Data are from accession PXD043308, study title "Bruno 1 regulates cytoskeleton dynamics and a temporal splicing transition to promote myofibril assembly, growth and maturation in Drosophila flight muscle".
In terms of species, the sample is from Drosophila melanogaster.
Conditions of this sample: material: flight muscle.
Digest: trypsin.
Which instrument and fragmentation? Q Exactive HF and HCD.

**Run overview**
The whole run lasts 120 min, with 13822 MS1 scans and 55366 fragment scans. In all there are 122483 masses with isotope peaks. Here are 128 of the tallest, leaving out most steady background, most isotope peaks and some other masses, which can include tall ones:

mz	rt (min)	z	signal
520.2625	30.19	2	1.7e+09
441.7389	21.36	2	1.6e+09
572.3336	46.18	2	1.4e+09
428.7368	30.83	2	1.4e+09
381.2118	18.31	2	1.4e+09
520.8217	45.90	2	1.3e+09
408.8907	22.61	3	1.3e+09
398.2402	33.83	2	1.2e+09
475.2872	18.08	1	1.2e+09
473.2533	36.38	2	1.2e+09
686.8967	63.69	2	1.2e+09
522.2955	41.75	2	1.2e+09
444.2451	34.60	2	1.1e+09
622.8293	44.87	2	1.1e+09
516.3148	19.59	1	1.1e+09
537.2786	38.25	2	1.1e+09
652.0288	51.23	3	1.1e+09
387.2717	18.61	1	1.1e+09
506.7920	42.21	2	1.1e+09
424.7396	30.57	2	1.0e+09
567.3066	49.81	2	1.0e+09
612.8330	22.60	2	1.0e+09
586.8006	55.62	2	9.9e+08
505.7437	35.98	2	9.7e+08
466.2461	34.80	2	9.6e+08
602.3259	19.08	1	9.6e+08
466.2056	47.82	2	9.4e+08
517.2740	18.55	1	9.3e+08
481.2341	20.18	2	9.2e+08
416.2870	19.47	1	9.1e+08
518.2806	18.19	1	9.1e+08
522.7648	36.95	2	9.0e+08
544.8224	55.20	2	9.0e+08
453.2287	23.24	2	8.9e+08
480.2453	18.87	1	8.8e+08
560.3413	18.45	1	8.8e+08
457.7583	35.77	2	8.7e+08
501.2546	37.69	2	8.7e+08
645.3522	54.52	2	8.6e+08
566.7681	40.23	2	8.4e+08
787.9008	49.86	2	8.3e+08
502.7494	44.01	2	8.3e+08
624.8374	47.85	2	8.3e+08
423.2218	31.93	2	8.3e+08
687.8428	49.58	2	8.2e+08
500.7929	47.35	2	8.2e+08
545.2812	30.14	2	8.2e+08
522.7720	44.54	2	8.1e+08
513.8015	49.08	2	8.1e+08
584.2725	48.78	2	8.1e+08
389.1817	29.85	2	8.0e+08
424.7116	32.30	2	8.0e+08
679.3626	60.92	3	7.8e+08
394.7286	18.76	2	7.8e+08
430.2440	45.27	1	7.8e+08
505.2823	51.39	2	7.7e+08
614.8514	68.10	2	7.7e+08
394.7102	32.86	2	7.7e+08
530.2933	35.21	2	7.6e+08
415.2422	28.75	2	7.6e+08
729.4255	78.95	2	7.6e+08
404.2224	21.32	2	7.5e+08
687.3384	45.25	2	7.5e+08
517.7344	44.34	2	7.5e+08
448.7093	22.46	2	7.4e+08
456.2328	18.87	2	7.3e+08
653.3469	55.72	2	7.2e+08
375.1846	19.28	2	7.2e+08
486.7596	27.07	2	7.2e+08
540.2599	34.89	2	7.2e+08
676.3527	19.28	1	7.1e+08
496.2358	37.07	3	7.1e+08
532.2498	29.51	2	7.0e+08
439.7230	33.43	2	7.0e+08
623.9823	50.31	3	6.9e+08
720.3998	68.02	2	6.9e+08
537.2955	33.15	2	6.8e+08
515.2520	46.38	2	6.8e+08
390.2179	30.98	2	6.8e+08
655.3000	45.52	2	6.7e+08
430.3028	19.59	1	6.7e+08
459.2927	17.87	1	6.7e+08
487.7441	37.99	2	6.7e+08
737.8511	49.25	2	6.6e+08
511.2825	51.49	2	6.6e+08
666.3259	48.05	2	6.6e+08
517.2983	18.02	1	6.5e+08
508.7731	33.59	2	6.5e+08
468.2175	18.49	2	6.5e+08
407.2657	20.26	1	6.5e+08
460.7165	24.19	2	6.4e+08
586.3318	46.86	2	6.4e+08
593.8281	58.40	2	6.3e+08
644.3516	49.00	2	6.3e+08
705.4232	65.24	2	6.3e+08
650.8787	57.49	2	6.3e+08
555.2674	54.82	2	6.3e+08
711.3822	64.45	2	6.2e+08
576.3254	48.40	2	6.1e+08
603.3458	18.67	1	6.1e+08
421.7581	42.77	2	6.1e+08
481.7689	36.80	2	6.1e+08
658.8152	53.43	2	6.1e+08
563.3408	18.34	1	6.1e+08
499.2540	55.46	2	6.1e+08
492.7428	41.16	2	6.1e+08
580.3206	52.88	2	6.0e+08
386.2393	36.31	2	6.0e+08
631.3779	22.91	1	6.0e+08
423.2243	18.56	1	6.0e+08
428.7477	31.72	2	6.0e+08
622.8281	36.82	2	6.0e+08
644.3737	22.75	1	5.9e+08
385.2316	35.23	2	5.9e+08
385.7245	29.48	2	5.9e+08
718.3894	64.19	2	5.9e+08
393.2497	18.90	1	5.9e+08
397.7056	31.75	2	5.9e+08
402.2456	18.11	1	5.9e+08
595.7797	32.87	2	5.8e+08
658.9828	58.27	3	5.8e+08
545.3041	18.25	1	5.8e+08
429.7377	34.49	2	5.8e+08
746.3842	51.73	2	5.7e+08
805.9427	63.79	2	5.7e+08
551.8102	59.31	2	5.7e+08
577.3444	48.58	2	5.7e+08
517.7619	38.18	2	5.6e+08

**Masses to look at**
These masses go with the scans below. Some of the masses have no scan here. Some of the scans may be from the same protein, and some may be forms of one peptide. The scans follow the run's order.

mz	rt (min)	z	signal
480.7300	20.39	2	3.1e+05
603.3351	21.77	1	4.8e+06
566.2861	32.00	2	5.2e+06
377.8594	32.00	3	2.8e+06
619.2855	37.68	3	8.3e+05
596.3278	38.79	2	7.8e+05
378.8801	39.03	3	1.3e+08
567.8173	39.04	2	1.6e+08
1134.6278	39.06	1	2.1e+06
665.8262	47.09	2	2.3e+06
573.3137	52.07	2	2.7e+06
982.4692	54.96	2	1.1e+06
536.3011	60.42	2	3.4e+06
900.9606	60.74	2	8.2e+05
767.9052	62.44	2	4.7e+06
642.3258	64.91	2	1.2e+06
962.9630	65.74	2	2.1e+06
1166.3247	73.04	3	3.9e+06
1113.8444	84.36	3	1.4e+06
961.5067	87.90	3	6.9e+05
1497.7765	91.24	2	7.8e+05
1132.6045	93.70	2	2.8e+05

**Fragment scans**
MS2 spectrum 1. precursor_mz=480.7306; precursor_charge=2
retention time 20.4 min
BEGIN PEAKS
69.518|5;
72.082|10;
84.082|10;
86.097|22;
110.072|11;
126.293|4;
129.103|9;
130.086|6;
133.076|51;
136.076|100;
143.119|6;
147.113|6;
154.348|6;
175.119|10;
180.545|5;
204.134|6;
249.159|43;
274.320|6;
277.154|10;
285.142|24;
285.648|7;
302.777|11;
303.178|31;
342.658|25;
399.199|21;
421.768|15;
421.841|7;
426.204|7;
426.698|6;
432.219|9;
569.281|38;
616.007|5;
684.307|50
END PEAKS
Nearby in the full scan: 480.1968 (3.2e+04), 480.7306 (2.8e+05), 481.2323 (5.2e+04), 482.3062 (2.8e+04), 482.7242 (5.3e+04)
Best match: YLDHEQR, 99%
Source protein: MIP22305p (PR72, Q9I7J1)
Ions assigned: 175.119 y1, 303.178 y2, 432.219 y3, 569.281 y4, 285.142 y4++, 684.307 y5, 342.658 y5++, 399.199 y6++, 277.154 b2, 249.159 a2, 86.097 immonium L/I, 110.072 immonium H, 136.076 immonium Y

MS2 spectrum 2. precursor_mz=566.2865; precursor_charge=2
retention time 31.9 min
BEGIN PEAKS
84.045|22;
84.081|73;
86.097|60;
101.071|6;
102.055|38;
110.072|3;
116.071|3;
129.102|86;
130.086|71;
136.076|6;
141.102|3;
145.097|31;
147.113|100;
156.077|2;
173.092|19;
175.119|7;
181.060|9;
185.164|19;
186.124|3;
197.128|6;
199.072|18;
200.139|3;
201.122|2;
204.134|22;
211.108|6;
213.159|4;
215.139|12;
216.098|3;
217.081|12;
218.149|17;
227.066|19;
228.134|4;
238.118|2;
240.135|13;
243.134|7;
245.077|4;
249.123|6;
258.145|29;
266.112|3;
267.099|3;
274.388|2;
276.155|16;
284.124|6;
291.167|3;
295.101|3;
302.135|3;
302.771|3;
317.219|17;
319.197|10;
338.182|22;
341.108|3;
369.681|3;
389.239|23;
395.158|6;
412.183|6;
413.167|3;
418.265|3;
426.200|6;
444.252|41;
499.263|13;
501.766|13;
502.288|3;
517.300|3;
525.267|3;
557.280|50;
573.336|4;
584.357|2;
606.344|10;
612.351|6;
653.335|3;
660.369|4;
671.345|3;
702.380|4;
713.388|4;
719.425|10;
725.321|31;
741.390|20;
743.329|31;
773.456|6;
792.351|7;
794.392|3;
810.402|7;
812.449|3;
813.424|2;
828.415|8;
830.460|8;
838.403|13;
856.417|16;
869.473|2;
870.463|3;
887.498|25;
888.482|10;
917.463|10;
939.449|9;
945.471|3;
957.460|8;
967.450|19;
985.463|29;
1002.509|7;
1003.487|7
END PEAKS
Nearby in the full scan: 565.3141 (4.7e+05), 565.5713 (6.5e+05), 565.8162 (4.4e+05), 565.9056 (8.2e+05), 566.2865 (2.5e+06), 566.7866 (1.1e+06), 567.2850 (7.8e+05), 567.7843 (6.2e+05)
Best match: EDGGIRDIEK, 99%
Source protein: Glutamine synthetase 2 cytoplasmic (Gs2, P20478)
Ions assigned: 147.113 y1, 276.155 y2, 389.239 y3, 660.369 y5, 773.456 y6, 887.498 y8, 444.252 y8++, 501.766 y9++, 245.077 b2, 743.329 b7, 856.417 b8, 985.463 b9, 129.102 y1-H2O, 130.086 y1-NH3, 258.145 y2-H2O, 870.463 y8-NH3, 227.066 b2-H2O, 341.108 b4-H2O, 725.321 b7-H2O, 838.403 b8-H2O, 967.450 b9-H2O, 102.055 a1, 217.081 a2, 957.460 a9, 557.280 prec-H2O++, 215.139 int(IE-CO), 228.134 int(GGI), 243.134 int(IE), 84.045 immonium E-H2O, 84.081 immonium K-NH3, 86.097 immonium L/I

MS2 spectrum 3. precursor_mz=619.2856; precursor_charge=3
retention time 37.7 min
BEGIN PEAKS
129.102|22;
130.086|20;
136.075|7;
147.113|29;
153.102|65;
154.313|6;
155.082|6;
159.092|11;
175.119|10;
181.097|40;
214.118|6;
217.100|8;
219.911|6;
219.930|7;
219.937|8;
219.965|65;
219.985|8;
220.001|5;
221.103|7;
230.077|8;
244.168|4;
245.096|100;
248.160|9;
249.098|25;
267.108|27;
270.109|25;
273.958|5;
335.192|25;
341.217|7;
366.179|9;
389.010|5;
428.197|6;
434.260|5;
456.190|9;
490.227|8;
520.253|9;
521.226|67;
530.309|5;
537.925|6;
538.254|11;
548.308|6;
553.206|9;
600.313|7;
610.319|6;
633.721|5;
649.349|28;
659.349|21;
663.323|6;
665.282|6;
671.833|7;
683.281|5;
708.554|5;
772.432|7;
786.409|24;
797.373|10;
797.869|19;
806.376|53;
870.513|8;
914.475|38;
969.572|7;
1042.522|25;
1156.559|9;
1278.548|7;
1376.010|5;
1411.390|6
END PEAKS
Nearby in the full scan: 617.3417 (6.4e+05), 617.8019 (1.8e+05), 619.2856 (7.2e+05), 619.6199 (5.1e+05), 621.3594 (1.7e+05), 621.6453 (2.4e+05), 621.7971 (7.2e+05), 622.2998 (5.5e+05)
Best match: PM[Oxidation]PGDWNGAGAHTNVSTK, 98%
Source protein: Glutamine synthetase 2 cytoplasmic (Gs2, P20478)
Ions assigned: 147.113 y1, 248.160 y2, 335.192 y3, 434.260 y4, 548.308 y5, 649.349 y6, 786.409 y7, 914.475 y9, 1042.522 y11, 1156.559 y12, 671.833 y13++, 806.376 y16++, 245.096 b2, 129.102 y1-H2O, 130.086 y1-NH3, 159.092 y3-H2O++, 663.323 y13-NH3++, 797.373 y16-H2O++, 797.869 y16-NH3++, 181.097 b2-CH4SO, 217.100 a2, 155.082 int(PG), 214.118 int(NV), 270.109 int(PGD), 456.190 int(PGDW)

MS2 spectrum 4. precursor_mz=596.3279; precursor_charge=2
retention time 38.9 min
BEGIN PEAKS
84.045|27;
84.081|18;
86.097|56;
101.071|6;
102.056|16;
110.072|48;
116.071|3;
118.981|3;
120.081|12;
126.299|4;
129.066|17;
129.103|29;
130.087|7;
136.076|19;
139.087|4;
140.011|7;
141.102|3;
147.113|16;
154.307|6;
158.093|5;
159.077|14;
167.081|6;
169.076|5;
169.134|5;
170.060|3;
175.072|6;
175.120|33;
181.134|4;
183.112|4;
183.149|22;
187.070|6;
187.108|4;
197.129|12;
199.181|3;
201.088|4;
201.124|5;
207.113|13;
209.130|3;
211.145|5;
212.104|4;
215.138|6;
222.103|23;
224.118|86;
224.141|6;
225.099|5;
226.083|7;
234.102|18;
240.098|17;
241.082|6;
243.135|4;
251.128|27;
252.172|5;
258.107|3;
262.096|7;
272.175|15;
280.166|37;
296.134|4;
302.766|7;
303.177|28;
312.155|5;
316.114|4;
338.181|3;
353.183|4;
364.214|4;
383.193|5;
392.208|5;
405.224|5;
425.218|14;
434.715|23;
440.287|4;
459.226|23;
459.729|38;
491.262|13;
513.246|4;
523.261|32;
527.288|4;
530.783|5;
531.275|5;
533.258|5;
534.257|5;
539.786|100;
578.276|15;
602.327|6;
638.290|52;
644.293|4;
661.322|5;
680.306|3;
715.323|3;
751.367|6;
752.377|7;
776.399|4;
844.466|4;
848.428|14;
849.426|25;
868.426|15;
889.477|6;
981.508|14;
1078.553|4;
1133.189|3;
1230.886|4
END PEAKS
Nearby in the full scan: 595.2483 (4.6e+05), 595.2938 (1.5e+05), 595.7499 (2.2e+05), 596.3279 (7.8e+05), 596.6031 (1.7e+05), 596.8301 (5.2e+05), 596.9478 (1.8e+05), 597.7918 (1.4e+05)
Best match: IPLHELE[Carbamidomethyl]QR, 60%; else IPLH[Carbamidomethyl]ELEQR, 5%; else anything else, 35%
Source protein: Mitochondrial-processing peptidase subunit beta (UQCR-C1, Q9VFF0), if the peptide is right
Ions assigned (top candidate): 175.120 y1, 303.177 y2, 602.327 y4, 868.426 y6, 434.715 y6++, 981.508 y7, 491.262 y7++, 1078.553 y8, 539.786 y8++, 211.145 b2, 889.477 b7, 158.093 y1-NH3, 530.783 y8-H2O++, 531.275 y8-NH3++, 183.149 a2, 84.045 immonium E-H2O, 86.097 immonium L/I, 101.071 immonium Q, 102.056 immonium E, 110.072 immonium H

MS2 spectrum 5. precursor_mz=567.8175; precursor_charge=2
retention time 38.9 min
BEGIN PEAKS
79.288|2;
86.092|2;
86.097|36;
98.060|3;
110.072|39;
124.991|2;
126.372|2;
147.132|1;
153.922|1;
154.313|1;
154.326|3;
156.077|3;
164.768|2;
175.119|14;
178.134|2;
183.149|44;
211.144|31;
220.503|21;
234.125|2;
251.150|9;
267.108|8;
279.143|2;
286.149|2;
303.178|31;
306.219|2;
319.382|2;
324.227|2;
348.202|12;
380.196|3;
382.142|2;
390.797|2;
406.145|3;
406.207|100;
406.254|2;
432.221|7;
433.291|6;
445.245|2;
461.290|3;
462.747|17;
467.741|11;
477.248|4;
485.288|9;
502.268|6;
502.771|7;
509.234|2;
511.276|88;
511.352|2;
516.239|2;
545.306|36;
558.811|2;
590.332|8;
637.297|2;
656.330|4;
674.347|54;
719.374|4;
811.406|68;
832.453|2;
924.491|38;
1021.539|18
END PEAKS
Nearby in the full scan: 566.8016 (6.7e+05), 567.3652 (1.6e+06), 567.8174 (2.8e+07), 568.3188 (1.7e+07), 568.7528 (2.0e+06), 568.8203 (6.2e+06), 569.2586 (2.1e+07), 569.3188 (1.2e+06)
Best match: IPLHELEQR, 99%
Source protein: Mitochondrial-processing peptidase subunit beta (UQCR-C1, Q9VFF0)
Ions assigned: 175.119 y1, 303.178 y2, 432.221 y3, 545.306 y4, 674.347 y5, 811.406 y6, 406.207 y6++, 924.491 y7, 462.747 y7++, 1021.539 y8, 511.276 y8++, 211.144 b2, 324.227 b3, 461.290 b4, 590.332 b5, 832.453 b7, 286.149 y2-NH3, 656.330 y5-H2O, 502.268 y8-H2O++, 306.219 b3-H2O, 183.149 a2, 433.291 a4, 558.811 prec-H2O++, 251.150 int(LH), 267.108 int(HE), 348.202 int(PLH), 380.196 int(LHE), 477.248 int(PLHE), 509.234 int(HELE), 719.374 int(PLHELE), 86.097 immonium L/I, 110.072 immonium H, 502.771 y8-H2O++ 13C

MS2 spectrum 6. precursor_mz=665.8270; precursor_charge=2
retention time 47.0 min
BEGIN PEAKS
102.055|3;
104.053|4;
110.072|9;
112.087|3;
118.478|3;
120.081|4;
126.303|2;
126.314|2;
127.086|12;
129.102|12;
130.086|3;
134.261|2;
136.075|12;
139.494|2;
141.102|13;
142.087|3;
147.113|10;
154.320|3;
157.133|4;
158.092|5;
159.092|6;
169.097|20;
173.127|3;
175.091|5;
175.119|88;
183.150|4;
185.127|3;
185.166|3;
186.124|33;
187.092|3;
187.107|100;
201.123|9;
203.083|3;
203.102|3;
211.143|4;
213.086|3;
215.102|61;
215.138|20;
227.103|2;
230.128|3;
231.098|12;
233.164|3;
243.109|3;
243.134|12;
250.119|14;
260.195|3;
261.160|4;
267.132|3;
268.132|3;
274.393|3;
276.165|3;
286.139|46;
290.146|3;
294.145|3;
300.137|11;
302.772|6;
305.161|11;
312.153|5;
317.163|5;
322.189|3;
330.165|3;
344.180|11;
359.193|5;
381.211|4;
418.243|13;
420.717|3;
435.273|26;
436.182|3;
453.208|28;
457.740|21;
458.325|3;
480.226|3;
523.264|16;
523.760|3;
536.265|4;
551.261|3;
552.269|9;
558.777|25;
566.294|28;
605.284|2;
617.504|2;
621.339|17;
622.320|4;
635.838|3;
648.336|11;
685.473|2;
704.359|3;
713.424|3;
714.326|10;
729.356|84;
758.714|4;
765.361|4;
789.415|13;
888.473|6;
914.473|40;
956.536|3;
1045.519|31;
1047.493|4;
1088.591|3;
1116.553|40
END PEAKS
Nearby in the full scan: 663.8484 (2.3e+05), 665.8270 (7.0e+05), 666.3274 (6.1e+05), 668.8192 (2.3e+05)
Best match: DVAMK[Carbamidomethyl]YIYDR, 75%; else anything else, 25%
Source protein: Mitochondrial-processing peptidase subunit beta (UQCR-C1, Q9VFF0), if the peptide is right
Ions assigned: 175.119 y1, 290.146 y2, 453.208 y3, 566.294 y4, 729.356 y5, 914.473 y6, 457.740 y6++, 1045.519 y7, 523.264 y7++, 1116.553 y8, 558.777 y8++, 215.102 b2, 286.139 b3, 765.361 b6, 158.092 y1-NH3, 436.182 y3-NH3, 268.132 b3-H2O, 187.107 a2, 175.091 int(AM-CO), 203.083 int(AM), 317.163 int(MK[Carbamidomethyl]), 480.226 int(MK[Carbamidomethyl]Y), 551.261 int(AMK[Carbamidomethyl]Y), 104.053 immonium M, 112.087 immonium R-NH3, 136.075 immonium Y

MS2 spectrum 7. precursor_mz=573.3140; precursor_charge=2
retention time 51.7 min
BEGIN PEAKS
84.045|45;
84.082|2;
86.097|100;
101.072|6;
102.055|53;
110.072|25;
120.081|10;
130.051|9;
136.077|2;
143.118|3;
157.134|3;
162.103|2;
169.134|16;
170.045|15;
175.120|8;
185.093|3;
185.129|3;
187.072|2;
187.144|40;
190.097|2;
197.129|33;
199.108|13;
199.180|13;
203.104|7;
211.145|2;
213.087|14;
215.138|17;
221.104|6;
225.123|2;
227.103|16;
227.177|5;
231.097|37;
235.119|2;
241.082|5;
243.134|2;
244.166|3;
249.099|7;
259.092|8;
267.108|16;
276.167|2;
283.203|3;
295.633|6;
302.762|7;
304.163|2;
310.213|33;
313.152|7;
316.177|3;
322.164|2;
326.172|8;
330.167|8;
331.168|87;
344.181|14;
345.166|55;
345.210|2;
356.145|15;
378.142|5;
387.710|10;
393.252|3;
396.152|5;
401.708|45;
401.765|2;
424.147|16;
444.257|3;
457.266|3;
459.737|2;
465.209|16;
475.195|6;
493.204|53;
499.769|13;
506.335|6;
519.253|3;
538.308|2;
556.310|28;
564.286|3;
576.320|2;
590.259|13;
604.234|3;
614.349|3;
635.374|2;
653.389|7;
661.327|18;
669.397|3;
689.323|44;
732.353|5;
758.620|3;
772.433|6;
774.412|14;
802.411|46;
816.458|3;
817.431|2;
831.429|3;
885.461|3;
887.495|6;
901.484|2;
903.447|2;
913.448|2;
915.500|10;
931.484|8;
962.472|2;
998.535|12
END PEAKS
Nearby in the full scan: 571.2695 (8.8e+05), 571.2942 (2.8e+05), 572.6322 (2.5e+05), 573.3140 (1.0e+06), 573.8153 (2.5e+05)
Best match: TLDFIPQSPK, 98%
Source protein: Glutamine synthetase 2 cytoplasmic (Gs2, P20478)
Ions assigned: 244.166 y2, 556.310 y5, 669.397 y6, 816.458 y7, 931.484 y8, 215.138 b2, 330.167 b3, 538.308 y5-H2O, 197.129 b2-H2O, 187.144 a2, 313.152 int(PQS), 84.045 immonium Q-NH3, 84.082 immonium K-NH3, 86.097 immonium L/I, 101.072 immonium Q, 120.081 immonium F

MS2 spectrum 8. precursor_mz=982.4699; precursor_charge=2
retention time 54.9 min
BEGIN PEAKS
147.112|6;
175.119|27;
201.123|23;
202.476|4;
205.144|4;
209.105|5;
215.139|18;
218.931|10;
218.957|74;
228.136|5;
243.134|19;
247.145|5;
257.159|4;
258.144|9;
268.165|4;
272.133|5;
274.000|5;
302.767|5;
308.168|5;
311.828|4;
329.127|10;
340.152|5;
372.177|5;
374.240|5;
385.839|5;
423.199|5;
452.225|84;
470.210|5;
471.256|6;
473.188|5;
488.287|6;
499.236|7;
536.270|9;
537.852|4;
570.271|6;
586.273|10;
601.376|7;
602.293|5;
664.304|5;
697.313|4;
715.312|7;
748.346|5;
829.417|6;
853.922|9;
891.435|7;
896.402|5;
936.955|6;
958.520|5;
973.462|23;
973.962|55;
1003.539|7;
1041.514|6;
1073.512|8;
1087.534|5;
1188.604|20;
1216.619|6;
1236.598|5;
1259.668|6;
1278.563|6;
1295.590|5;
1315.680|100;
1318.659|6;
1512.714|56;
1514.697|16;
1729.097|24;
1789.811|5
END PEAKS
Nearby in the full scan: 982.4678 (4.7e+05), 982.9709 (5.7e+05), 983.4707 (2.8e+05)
Best match: no reliable match

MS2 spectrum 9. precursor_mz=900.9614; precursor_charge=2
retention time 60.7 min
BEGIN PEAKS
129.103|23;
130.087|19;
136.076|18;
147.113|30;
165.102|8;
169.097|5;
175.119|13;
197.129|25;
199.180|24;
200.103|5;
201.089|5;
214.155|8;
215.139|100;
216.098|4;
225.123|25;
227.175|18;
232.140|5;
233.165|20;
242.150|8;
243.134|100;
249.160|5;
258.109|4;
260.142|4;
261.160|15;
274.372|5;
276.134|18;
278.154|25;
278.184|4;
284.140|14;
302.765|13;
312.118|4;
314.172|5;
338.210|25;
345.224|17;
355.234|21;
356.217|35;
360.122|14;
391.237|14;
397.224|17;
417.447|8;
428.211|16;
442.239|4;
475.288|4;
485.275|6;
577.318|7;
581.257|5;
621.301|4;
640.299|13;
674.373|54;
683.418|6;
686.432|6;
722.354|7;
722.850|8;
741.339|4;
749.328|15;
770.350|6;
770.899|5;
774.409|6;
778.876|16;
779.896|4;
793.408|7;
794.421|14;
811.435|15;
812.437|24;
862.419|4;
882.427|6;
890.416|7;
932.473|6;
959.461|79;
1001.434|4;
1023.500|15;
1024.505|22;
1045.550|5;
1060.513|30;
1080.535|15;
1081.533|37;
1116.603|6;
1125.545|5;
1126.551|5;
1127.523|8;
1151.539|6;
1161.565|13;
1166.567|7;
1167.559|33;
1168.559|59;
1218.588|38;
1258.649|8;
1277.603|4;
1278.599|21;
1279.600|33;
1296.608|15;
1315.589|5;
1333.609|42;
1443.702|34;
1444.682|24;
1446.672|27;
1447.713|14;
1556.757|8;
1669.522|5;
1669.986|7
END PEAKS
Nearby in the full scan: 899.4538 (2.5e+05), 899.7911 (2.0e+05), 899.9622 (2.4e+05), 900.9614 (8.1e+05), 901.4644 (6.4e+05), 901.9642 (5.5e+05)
Best match: LLQLDGTTPIC[Carbamidomethyl]EDIGR, 99%
Source protein: Mitochondrial-processing peptidase subunit beta (UQCR-C1, Q9VFF0)
Ions assigned: 175.119 y1, 232.140 y2, 345.224 y3, 749.328 y6, 862.419 y7, 959.461 y8, 1060.513 y9, 1161.565 y10, 1218.588 y11, 1333.609 y12, 227.175 b2, 355.234 b3, 442.239 y4-H2O, 1315.589 y12-H2O, 1556.757 y14-H2O, 778.876 y14-H2O++, 338.210 b3-NH3, 199.180 a2

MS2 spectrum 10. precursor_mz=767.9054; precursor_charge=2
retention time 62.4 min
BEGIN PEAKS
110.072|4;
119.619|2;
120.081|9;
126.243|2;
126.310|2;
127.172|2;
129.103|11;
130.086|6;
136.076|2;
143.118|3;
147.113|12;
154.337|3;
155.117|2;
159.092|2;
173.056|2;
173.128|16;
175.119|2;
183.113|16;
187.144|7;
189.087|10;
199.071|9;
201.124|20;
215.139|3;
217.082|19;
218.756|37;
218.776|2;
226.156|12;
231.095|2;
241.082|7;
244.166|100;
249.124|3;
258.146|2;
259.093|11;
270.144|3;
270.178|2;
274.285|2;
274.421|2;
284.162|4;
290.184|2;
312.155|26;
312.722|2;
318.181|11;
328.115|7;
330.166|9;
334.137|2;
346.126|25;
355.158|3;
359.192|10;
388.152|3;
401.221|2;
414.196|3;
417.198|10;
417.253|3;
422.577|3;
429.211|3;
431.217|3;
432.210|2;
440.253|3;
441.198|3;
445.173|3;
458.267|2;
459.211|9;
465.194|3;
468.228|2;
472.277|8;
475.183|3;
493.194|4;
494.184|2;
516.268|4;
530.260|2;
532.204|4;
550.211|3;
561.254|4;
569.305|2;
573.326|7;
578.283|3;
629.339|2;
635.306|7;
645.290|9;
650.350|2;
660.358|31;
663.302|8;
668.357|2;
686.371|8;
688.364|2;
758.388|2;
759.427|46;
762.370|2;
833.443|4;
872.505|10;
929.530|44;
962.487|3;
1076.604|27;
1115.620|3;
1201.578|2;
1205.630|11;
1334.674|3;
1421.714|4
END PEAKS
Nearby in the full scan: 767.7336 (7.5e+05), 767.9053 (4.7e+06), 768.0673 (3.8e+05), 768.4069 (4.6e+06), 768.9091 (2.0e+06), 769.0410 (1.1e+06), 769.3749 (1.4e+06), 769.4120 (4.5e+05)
Best match: ISEEFGIVSTLDPK, 99%
Source protein: Glutamine synthetase 2 cytoplasmic (Gs2, P20478)
Ions assigned: 147.113 y1, 244.166 y2, 359.192 y3, 472.277 y4, 573.326 y5, 660.358 y6, 759.427 y7, 872.505 y8, 929.530 y9, 1076.604 y10, 1205.630 y11, 1334.674 y12, 1421.714 y13, 201.124 b2, 330.166 b3, 459.211 b4, 663.302 b6, 962.487 b9, 129.103 y1-H2O, 130.086 y1-NH3, 226.156 y2-H2O, 183.113 b2-H2O, 312.155 b3-H2O, 441.198 b4-H2O, 645.290 b6-H2O, 173.128 a2, 431.217 a4, 635.306 a6, 187.144 int(TL-CO), 189.087 int(ST), 199.071 int(SE-H2O), 215.139 int(TL), 217.082 int(SE), 231.095 int(EE-CO), 241.082 int(EE-H2O), 259.093 int(EE), 318.181 int(FGI), 328.115 int(SEE-H2O), 346.126 int(SEE), 417.198 int(STLD), 417.253 int(FGIV), 493.194 int(SEEF), 120.081 immonium F

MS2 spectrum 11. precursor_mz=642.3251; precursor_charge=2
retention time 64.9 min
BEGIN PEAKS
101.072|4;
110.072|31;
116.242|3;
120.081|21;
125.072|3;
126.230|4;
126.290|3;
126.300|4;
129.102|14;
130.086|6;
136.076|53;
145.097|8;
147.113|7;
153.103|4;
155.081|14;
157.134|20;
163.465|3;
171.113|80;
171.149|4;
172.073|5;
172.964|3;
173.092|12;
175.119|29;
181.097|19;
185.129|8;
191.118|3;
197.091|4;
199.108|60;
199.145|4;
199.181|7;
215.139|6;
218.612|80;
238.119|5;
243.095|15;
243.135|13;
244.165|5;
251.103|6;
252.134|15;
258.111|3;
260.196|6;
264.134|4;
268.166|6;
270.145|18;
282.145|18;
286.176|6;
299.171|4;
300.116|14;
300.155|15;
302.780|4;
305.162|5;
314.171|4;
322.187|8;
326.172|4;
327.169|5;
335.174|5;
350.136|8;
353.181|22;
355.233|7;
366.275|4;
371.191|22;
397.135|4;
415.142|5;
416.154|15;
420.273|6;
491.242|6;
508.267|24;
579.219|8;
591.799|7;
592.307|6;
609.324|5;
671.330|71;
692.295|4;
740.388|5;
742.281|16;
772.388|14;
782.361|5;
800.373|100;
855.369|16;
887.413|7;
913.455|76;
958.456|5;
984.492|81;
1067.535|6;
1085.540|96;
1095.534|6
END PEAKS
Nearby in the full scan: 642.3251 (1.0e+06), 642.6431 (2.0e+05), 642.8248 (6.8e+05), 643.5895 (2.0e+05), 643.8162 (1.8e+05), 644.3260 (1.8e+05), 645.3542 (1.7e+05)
Best match: TPTAIEYWFR, 99%
Source protein: MIP22305p (PR72, Q9I7J1)
Ions assigned: 175.119 y1, 322.187 y2, 508.267 y3, 671.330 y4, 800.373 y5, 913.455 y6, 984.492 y7, 1085.540 y8, 591.799 y9++, 199.108 b2, 300.155 b3, 371.191 b4, 305.162 y2-NH3, 491.242 y3-NH3, 782.361 y5-H2O, 1067.535 y8-H2O, 181.097 b2-H2O, 282.145 b3-H2O, 353.181 b4-H2O, 171.113 a2, 145.097 int(TA-CO), 155.081 int(TA-H2O), 157.134 int(AI-CO), 173.092 int(TA), 185.129 int(AI), 215.139 int(IE-CO), 243.135 int(IE), 252.134 int(PTA-H2O), 268.166 int(TAI-H2O), 270.145 int(PTA), 286.176 int(TAI), 314.171 int(AIE), 120.081 immonium F, 136.076 immonium Y

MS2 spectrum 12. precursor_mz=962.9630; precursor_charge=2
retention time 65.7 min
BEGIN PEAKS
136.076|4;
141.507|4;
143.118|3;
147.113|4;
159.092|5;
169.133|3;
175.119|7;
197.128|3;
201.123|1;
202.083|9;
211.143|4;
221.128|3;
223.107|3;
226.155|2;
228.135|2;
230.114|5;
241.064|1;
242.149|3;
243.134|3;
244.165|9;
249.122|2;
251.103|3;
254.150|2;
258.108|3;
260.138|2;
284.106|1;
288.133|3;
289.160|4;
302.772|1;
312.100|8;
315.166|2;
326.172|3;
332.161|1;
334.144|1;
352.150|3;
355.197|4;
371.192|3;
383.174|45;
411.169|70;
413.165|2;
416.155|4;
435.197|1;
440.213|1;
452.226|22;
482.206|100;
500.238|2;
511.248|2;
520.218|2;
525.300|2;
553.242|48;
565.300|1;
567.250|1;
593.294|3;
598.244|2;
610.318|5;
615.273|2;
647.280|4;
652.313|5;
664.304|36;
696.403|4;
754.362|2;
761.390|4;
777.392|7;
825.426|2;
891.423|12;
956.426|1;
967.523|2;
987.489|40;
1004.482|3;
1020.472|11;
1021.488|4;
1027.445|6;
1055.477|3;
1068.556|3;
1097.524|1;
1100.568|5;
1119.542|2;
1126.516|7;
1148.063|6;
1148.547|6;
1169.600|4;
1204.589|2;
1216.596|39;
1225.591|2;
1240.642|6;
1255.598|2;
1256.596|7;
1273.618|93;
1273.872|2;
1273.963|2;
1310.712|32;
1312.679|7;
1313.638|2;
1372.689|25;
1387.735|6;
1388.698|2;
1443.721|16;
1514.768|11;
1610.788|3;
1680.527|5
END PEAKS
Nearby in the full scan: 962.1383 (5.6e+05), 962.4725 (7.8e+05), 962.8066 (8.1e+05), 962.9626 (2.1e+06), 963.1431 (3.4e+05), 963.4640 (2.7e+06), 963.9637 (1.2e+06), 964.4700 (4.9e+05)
Best match: C[Pyro-carbamidomethyl]PAVAAVGPVENLPDYNR, 75%; else anything else, 25%
Source protein: Mitochondrial-processing peptidase subunit beta (UQCR-C1, Q9VFF0), if the peptide is right
Ions assigned: 175.119 y1, 289.160 y2, 452.226 y3, 567.250 y4, 664.304 y5, 777.392 y6, 891.423 y7, 1020.472 y8, 1119.542 y9, 1216.596 y10, 1273.618 y11, 1372.689 y12, 1443.721 y13, 1514.768 y14, 241.064 b2, 312.100 b3, 411.169 b4, 482.206 b5, 553.242 b6, 652.313 b7, 1148.547 b12, 435.197 y3-NH3, 647.280 y5-NH3, 1255.598 y11-H2O, 1256.596 y11-NH3, 284.106 a3, 383.174 a4, 169.133 int(PV-CO), 197.128 int(PV), 211.143 int(LP), 228.135 int(NL), 242.149 int(AVA), 254.150 int(VGP), 326.172 int(PVE), 440.213 int(PVEN), 136.076 immonium Y

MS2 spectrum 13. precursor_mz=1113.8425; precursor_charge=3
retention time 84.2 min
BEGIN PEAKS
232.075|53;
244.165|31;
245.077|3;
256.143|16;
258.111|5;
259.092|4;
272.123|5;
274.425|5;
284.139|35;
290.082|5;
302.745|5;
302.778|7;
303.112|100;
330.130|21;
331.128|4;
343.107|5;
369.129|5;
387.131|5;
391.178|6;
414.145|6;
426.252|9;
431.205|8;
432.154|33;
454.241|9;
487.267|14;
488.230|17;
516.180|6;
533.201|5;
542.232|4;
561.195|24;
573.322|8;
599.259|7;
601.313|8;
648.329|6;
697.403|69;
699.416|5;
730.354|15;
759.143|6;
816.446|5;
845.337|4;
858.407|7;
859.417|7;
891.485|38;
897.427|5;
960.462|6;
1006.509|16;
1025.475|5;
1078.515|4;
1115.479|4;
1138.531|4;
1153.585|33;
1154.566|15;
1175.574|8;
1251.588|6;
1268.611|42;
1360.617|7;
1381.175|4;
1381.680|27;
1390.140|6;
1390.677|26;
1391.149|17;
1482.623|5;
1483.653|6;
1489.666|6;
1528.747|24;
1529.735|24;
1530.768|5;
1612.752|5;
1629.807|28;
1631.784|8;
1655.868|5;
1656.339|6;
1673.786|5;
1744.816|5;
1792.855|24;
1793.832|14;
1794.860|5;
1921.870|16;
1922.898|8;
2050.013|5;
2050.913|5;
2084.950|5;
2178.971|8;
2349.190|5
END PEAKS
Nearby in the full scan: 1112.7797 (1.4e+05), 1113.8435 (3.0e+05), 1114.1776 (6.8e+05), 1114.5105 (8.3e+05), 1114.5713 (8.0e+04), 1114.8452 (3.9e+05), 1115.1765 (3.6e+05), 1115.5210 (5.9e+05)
Best match: C[Carbamidomethyl]AAEEPWFGIEQEYTFLDFDGHPLGWPK, 99%
Source protein: Glutamine synthetase 2 cytoplasmic (Gs2, P20478)
Ions assigned: 244.165 y2, 487.267 y4, 697.403 y6, 891.485 y8, 1006.509 y9, 1153.585 y10, 1268.611 y11, 1381.680 y12, 1528.747 y13, 1629.807 y14, 1792.855 y15, 1025.475 y17++, 2178.971 y18, 1390.140 y23++, 232.075 b2, 303.112 b3, 432.154 b4, 561.195 b5, 1251.588 y11-NH3, 1612.752 y14-NH3, 1381.175 y23-H2O++, 414.145 b4-H2O, 533.201 a5, 256.143 int(PW-CO), 258.111 int(EQ), 259.092 int(EE), 272.123 int(AAE), 284.139 int(PW), 330.130 int(AEE), 391.178 int(WFG), 431.205 int(PWF), 454.241 int(PLGW), 488.230 int(PWFG), 601.313 int(PWFGI), 730.354 int(PWFGIE)

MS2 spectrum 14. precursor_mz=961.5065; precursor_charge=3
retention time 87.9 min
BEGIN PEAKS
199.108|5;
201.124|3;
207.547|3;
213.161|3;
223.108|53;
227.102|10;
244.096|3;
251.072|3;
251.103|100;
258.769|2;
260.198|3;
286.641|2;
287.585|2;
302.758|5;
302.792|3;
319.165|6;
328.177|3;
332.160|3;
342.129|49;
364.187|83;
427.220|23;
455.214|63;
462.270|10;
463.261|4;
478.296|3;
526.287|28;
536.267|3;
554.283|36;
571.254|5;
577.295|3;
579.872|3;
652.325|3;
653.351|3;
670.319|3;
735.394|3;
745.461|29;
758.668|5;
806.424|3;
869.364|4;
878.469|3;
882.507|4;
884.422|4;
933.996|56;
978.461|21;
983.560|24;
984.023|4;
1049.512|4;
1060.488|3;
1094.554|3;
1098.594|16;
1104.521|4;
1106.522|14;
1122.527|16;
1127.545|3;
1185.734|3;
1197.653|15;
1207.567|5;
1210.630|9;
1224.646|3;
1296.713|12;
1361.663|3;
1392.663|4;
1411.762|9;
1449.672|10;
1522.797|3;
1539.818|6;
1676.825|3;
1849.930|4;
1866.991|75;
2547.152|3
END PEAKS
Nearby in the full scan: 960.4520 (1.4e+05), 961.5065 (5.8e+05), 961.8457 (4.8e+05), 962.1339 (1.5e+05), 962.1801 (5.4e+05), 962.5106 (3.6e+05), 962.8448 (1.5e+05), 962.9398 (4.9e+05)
Best match: SYIVPEDLVPMVQDVVDTHPGLAFLK, 99%
Source protein: MIP22305p (PR72, Q9I7J1)
Ions assigned: 260.198 y2, 478.296 y4, 745.461 y7, 882.507 y8, 983.560 y9, 1098.594 y10, 1197.653 y11, 1296.713 y12, 1411.762 y13, 1539.818 y14, 1866.991 y17, 933.996 y17++, 1210.630 y22++, 251.103 b2, 364.187 b3, 463.261 b4, 1522.797 y14-NH3, 1849.930 y17-NH3, 223.108 a2, 199.108 int(PE-CO), 213.161 int(IV), 227.102 int(PE), 342.129 int(PED), 455.214 int(PEDL), 554.283 int(PEDLV), 571.254 int(PMVQD), 670.319 int(PMVQDV)

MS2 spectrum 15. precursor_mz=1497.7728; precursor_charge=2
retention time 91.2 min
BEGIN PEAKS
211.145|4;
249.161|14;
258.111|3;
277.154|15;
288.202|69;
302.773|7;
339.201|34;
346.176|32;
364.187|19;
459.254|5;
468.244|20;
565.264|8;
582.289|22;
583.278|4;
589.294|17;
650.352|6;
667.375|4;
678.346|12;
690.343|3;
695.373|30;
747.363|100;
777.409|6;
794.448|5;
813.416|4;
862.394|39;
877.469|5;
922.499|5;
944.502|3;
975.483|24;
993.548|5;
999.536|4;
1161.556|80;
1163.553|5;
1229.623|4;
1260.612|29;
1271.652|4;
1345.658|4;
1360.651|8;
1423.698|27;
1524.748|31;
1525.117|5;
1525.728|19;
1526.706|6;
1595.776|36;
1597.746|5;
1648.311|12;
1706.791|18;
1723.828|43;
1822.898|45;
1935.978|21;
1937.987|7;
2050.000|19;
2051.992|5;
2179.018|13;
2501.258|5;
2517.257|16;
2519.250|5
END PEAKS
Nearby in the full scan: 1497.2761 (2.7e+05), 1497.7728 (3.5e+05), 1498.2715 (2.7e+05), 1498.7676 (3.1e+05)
Best match: YLSLPLQENIVQATYVWIDGTGEDLR as its M+1 isotope, 99%
Source protein: Glutamine synthetase 2 cytoplasmic (Gs2, P20478)
Ions assigned: 288.202 y2, 589.294 y5, 690.343 y6, 747.363 y7, 862.394 y8, 975.483 y9, 1161.556 y10, 1260.612 y11, 1423.698 y12, 1524.748 y13, 1595.776 y14, 1723.828 y15, 1822.898 y16, 1935.978 y17, 2050.000 y18, 2517.257 y22, 277.154 b2, 364.187 b3, 944.502 b8, 1706.791 y15-NH3, 346.176 b3-H2O, 459.254 b4-H2O, 249.161 a2, 211.145 int(LP), 339.201 int(PLQ), 468.244 int(PLQE), 582.289 int(PLQEN), 695.373 int(PLQENI)

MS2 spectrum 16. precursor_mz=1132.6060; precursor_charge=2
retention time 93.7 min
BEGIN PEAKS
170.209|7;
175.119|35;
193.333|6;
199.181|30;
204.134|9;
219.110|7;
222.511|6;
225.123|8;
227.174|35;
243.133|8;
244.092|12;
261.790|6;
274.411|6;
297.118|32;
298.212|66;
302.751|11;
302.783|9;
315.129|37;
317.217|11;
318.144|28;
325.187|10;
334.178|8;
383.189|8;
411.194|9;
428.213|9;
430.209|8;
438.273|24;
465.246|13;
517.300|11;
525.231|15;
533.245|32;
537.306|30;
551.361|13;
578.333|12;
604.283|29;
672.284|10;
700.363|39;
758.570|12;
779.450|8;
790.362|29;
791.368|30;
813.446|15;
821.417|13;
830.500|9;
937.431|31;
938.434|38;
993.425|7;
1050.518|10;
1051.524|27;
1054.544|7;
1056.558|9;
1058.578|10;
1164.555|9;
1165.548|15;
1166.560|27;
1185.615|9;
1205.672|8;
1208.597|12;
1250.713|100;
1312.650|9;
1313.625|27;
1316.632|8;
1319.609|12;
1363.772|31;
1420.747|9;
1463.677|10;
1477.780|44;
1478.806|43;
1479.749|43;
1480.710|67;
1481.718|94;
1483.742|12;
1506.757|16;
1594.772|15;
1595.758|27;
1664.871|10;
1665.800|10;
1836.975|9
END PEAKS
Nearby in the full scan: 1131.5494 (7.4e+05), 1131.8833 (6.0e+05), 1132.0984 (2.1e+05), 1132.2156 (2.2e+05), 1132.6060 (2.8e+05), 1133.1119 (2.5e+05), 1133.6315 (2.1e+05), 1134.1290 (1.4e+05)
Best match: no confident match
Part of the spectrum fits: IIAVYDLGGGTFDISILEIQK (2+, m/z 1133.12): 227.174 b2, 298.212 b3, 517.300 y4, 830.500 y7, 1205.672 y10, 1477.780 y14

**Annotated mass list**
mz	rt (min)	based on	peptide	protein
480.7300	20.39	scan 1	YLDHEQR	PR72
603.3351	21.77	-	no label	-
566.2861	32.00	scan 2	EDGGIRDIEK	Gs2
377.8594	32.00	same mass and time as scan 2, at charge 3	EDGGIRDIEK	Gs2
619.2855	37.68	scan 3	PM[Oxidation]PGDWNGAGAHTNVSTK	Gs2
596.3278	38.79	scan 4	IPLHELE[Carbamidomethyl]QR (uncertain)	UQCR-C1, if the peptide is right
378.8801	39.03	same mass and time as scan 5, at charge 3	IPLHELEQR	UQCR-C1
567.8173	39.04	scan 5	IPLHELEQR	UQCR-C1
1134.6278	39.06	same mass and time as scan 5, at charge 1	IPLHELEQR	UQCR-C1
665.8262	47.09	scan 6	DVAMK[Carbamidomethyl]YIYDR (uncertain)	UQCR-C1, if the peptide is right
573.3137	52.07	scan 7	TLDFIPQSPK	Gs2
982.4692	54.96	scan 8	no label	-
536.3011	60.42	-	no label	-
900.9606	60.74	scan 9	LLQLDGTTPIC[Carbamidomethyl]EDIGR	UQCR-C1
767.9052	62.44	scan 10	ISEEFGIVSTLDPK	Gs2
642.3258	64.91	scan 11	TPTAIEYWFR	PR72
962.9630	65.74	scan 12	C[Pyro-carbamidomethyl]PAVAAVGPVENLPDYNR (uncertain)	UQCR-C1, if the peptide is right
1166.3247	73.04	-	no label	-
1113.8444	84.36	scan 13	C[Carbamidomethyl]AAEEPWFGIEQEYTFLDFDGHPLGWPK	Gs2
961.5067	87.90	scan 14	SYIVPEDLVPMVQDVVDTHPGLAFLK	PR72
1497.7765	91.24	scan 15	YLSLPLQENIVQATYVWIDGTGEDLR as its M+1 isotope	Gs2
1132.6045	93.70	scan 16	no label	-

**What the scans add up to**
- Scans 1, 11 and 14: 3 peptides of MIP22305p (PR72, Q9I7J1). These scans cover residues 598-623, 763-772 and 851-857 of its 888 residues.
- Scans 2, 3, 7, 10, 13 and 15: 6 peptides of Glutamine synthetase 2 cytoplasmic (Gs2, P20478). These scans cover residues 22-47, 52-61, 130-157, 234-265 and 269-278 of its 369 residues.
- Scans 5 and 9: 2 peptides of Mitochondrial-processing peptidase subunit beta (UQCR-C1, Q9VFF0). These scans cover residues 390-405 and 414-422 of its 470 residues. Scans 4, 6 and 12 may belong here too.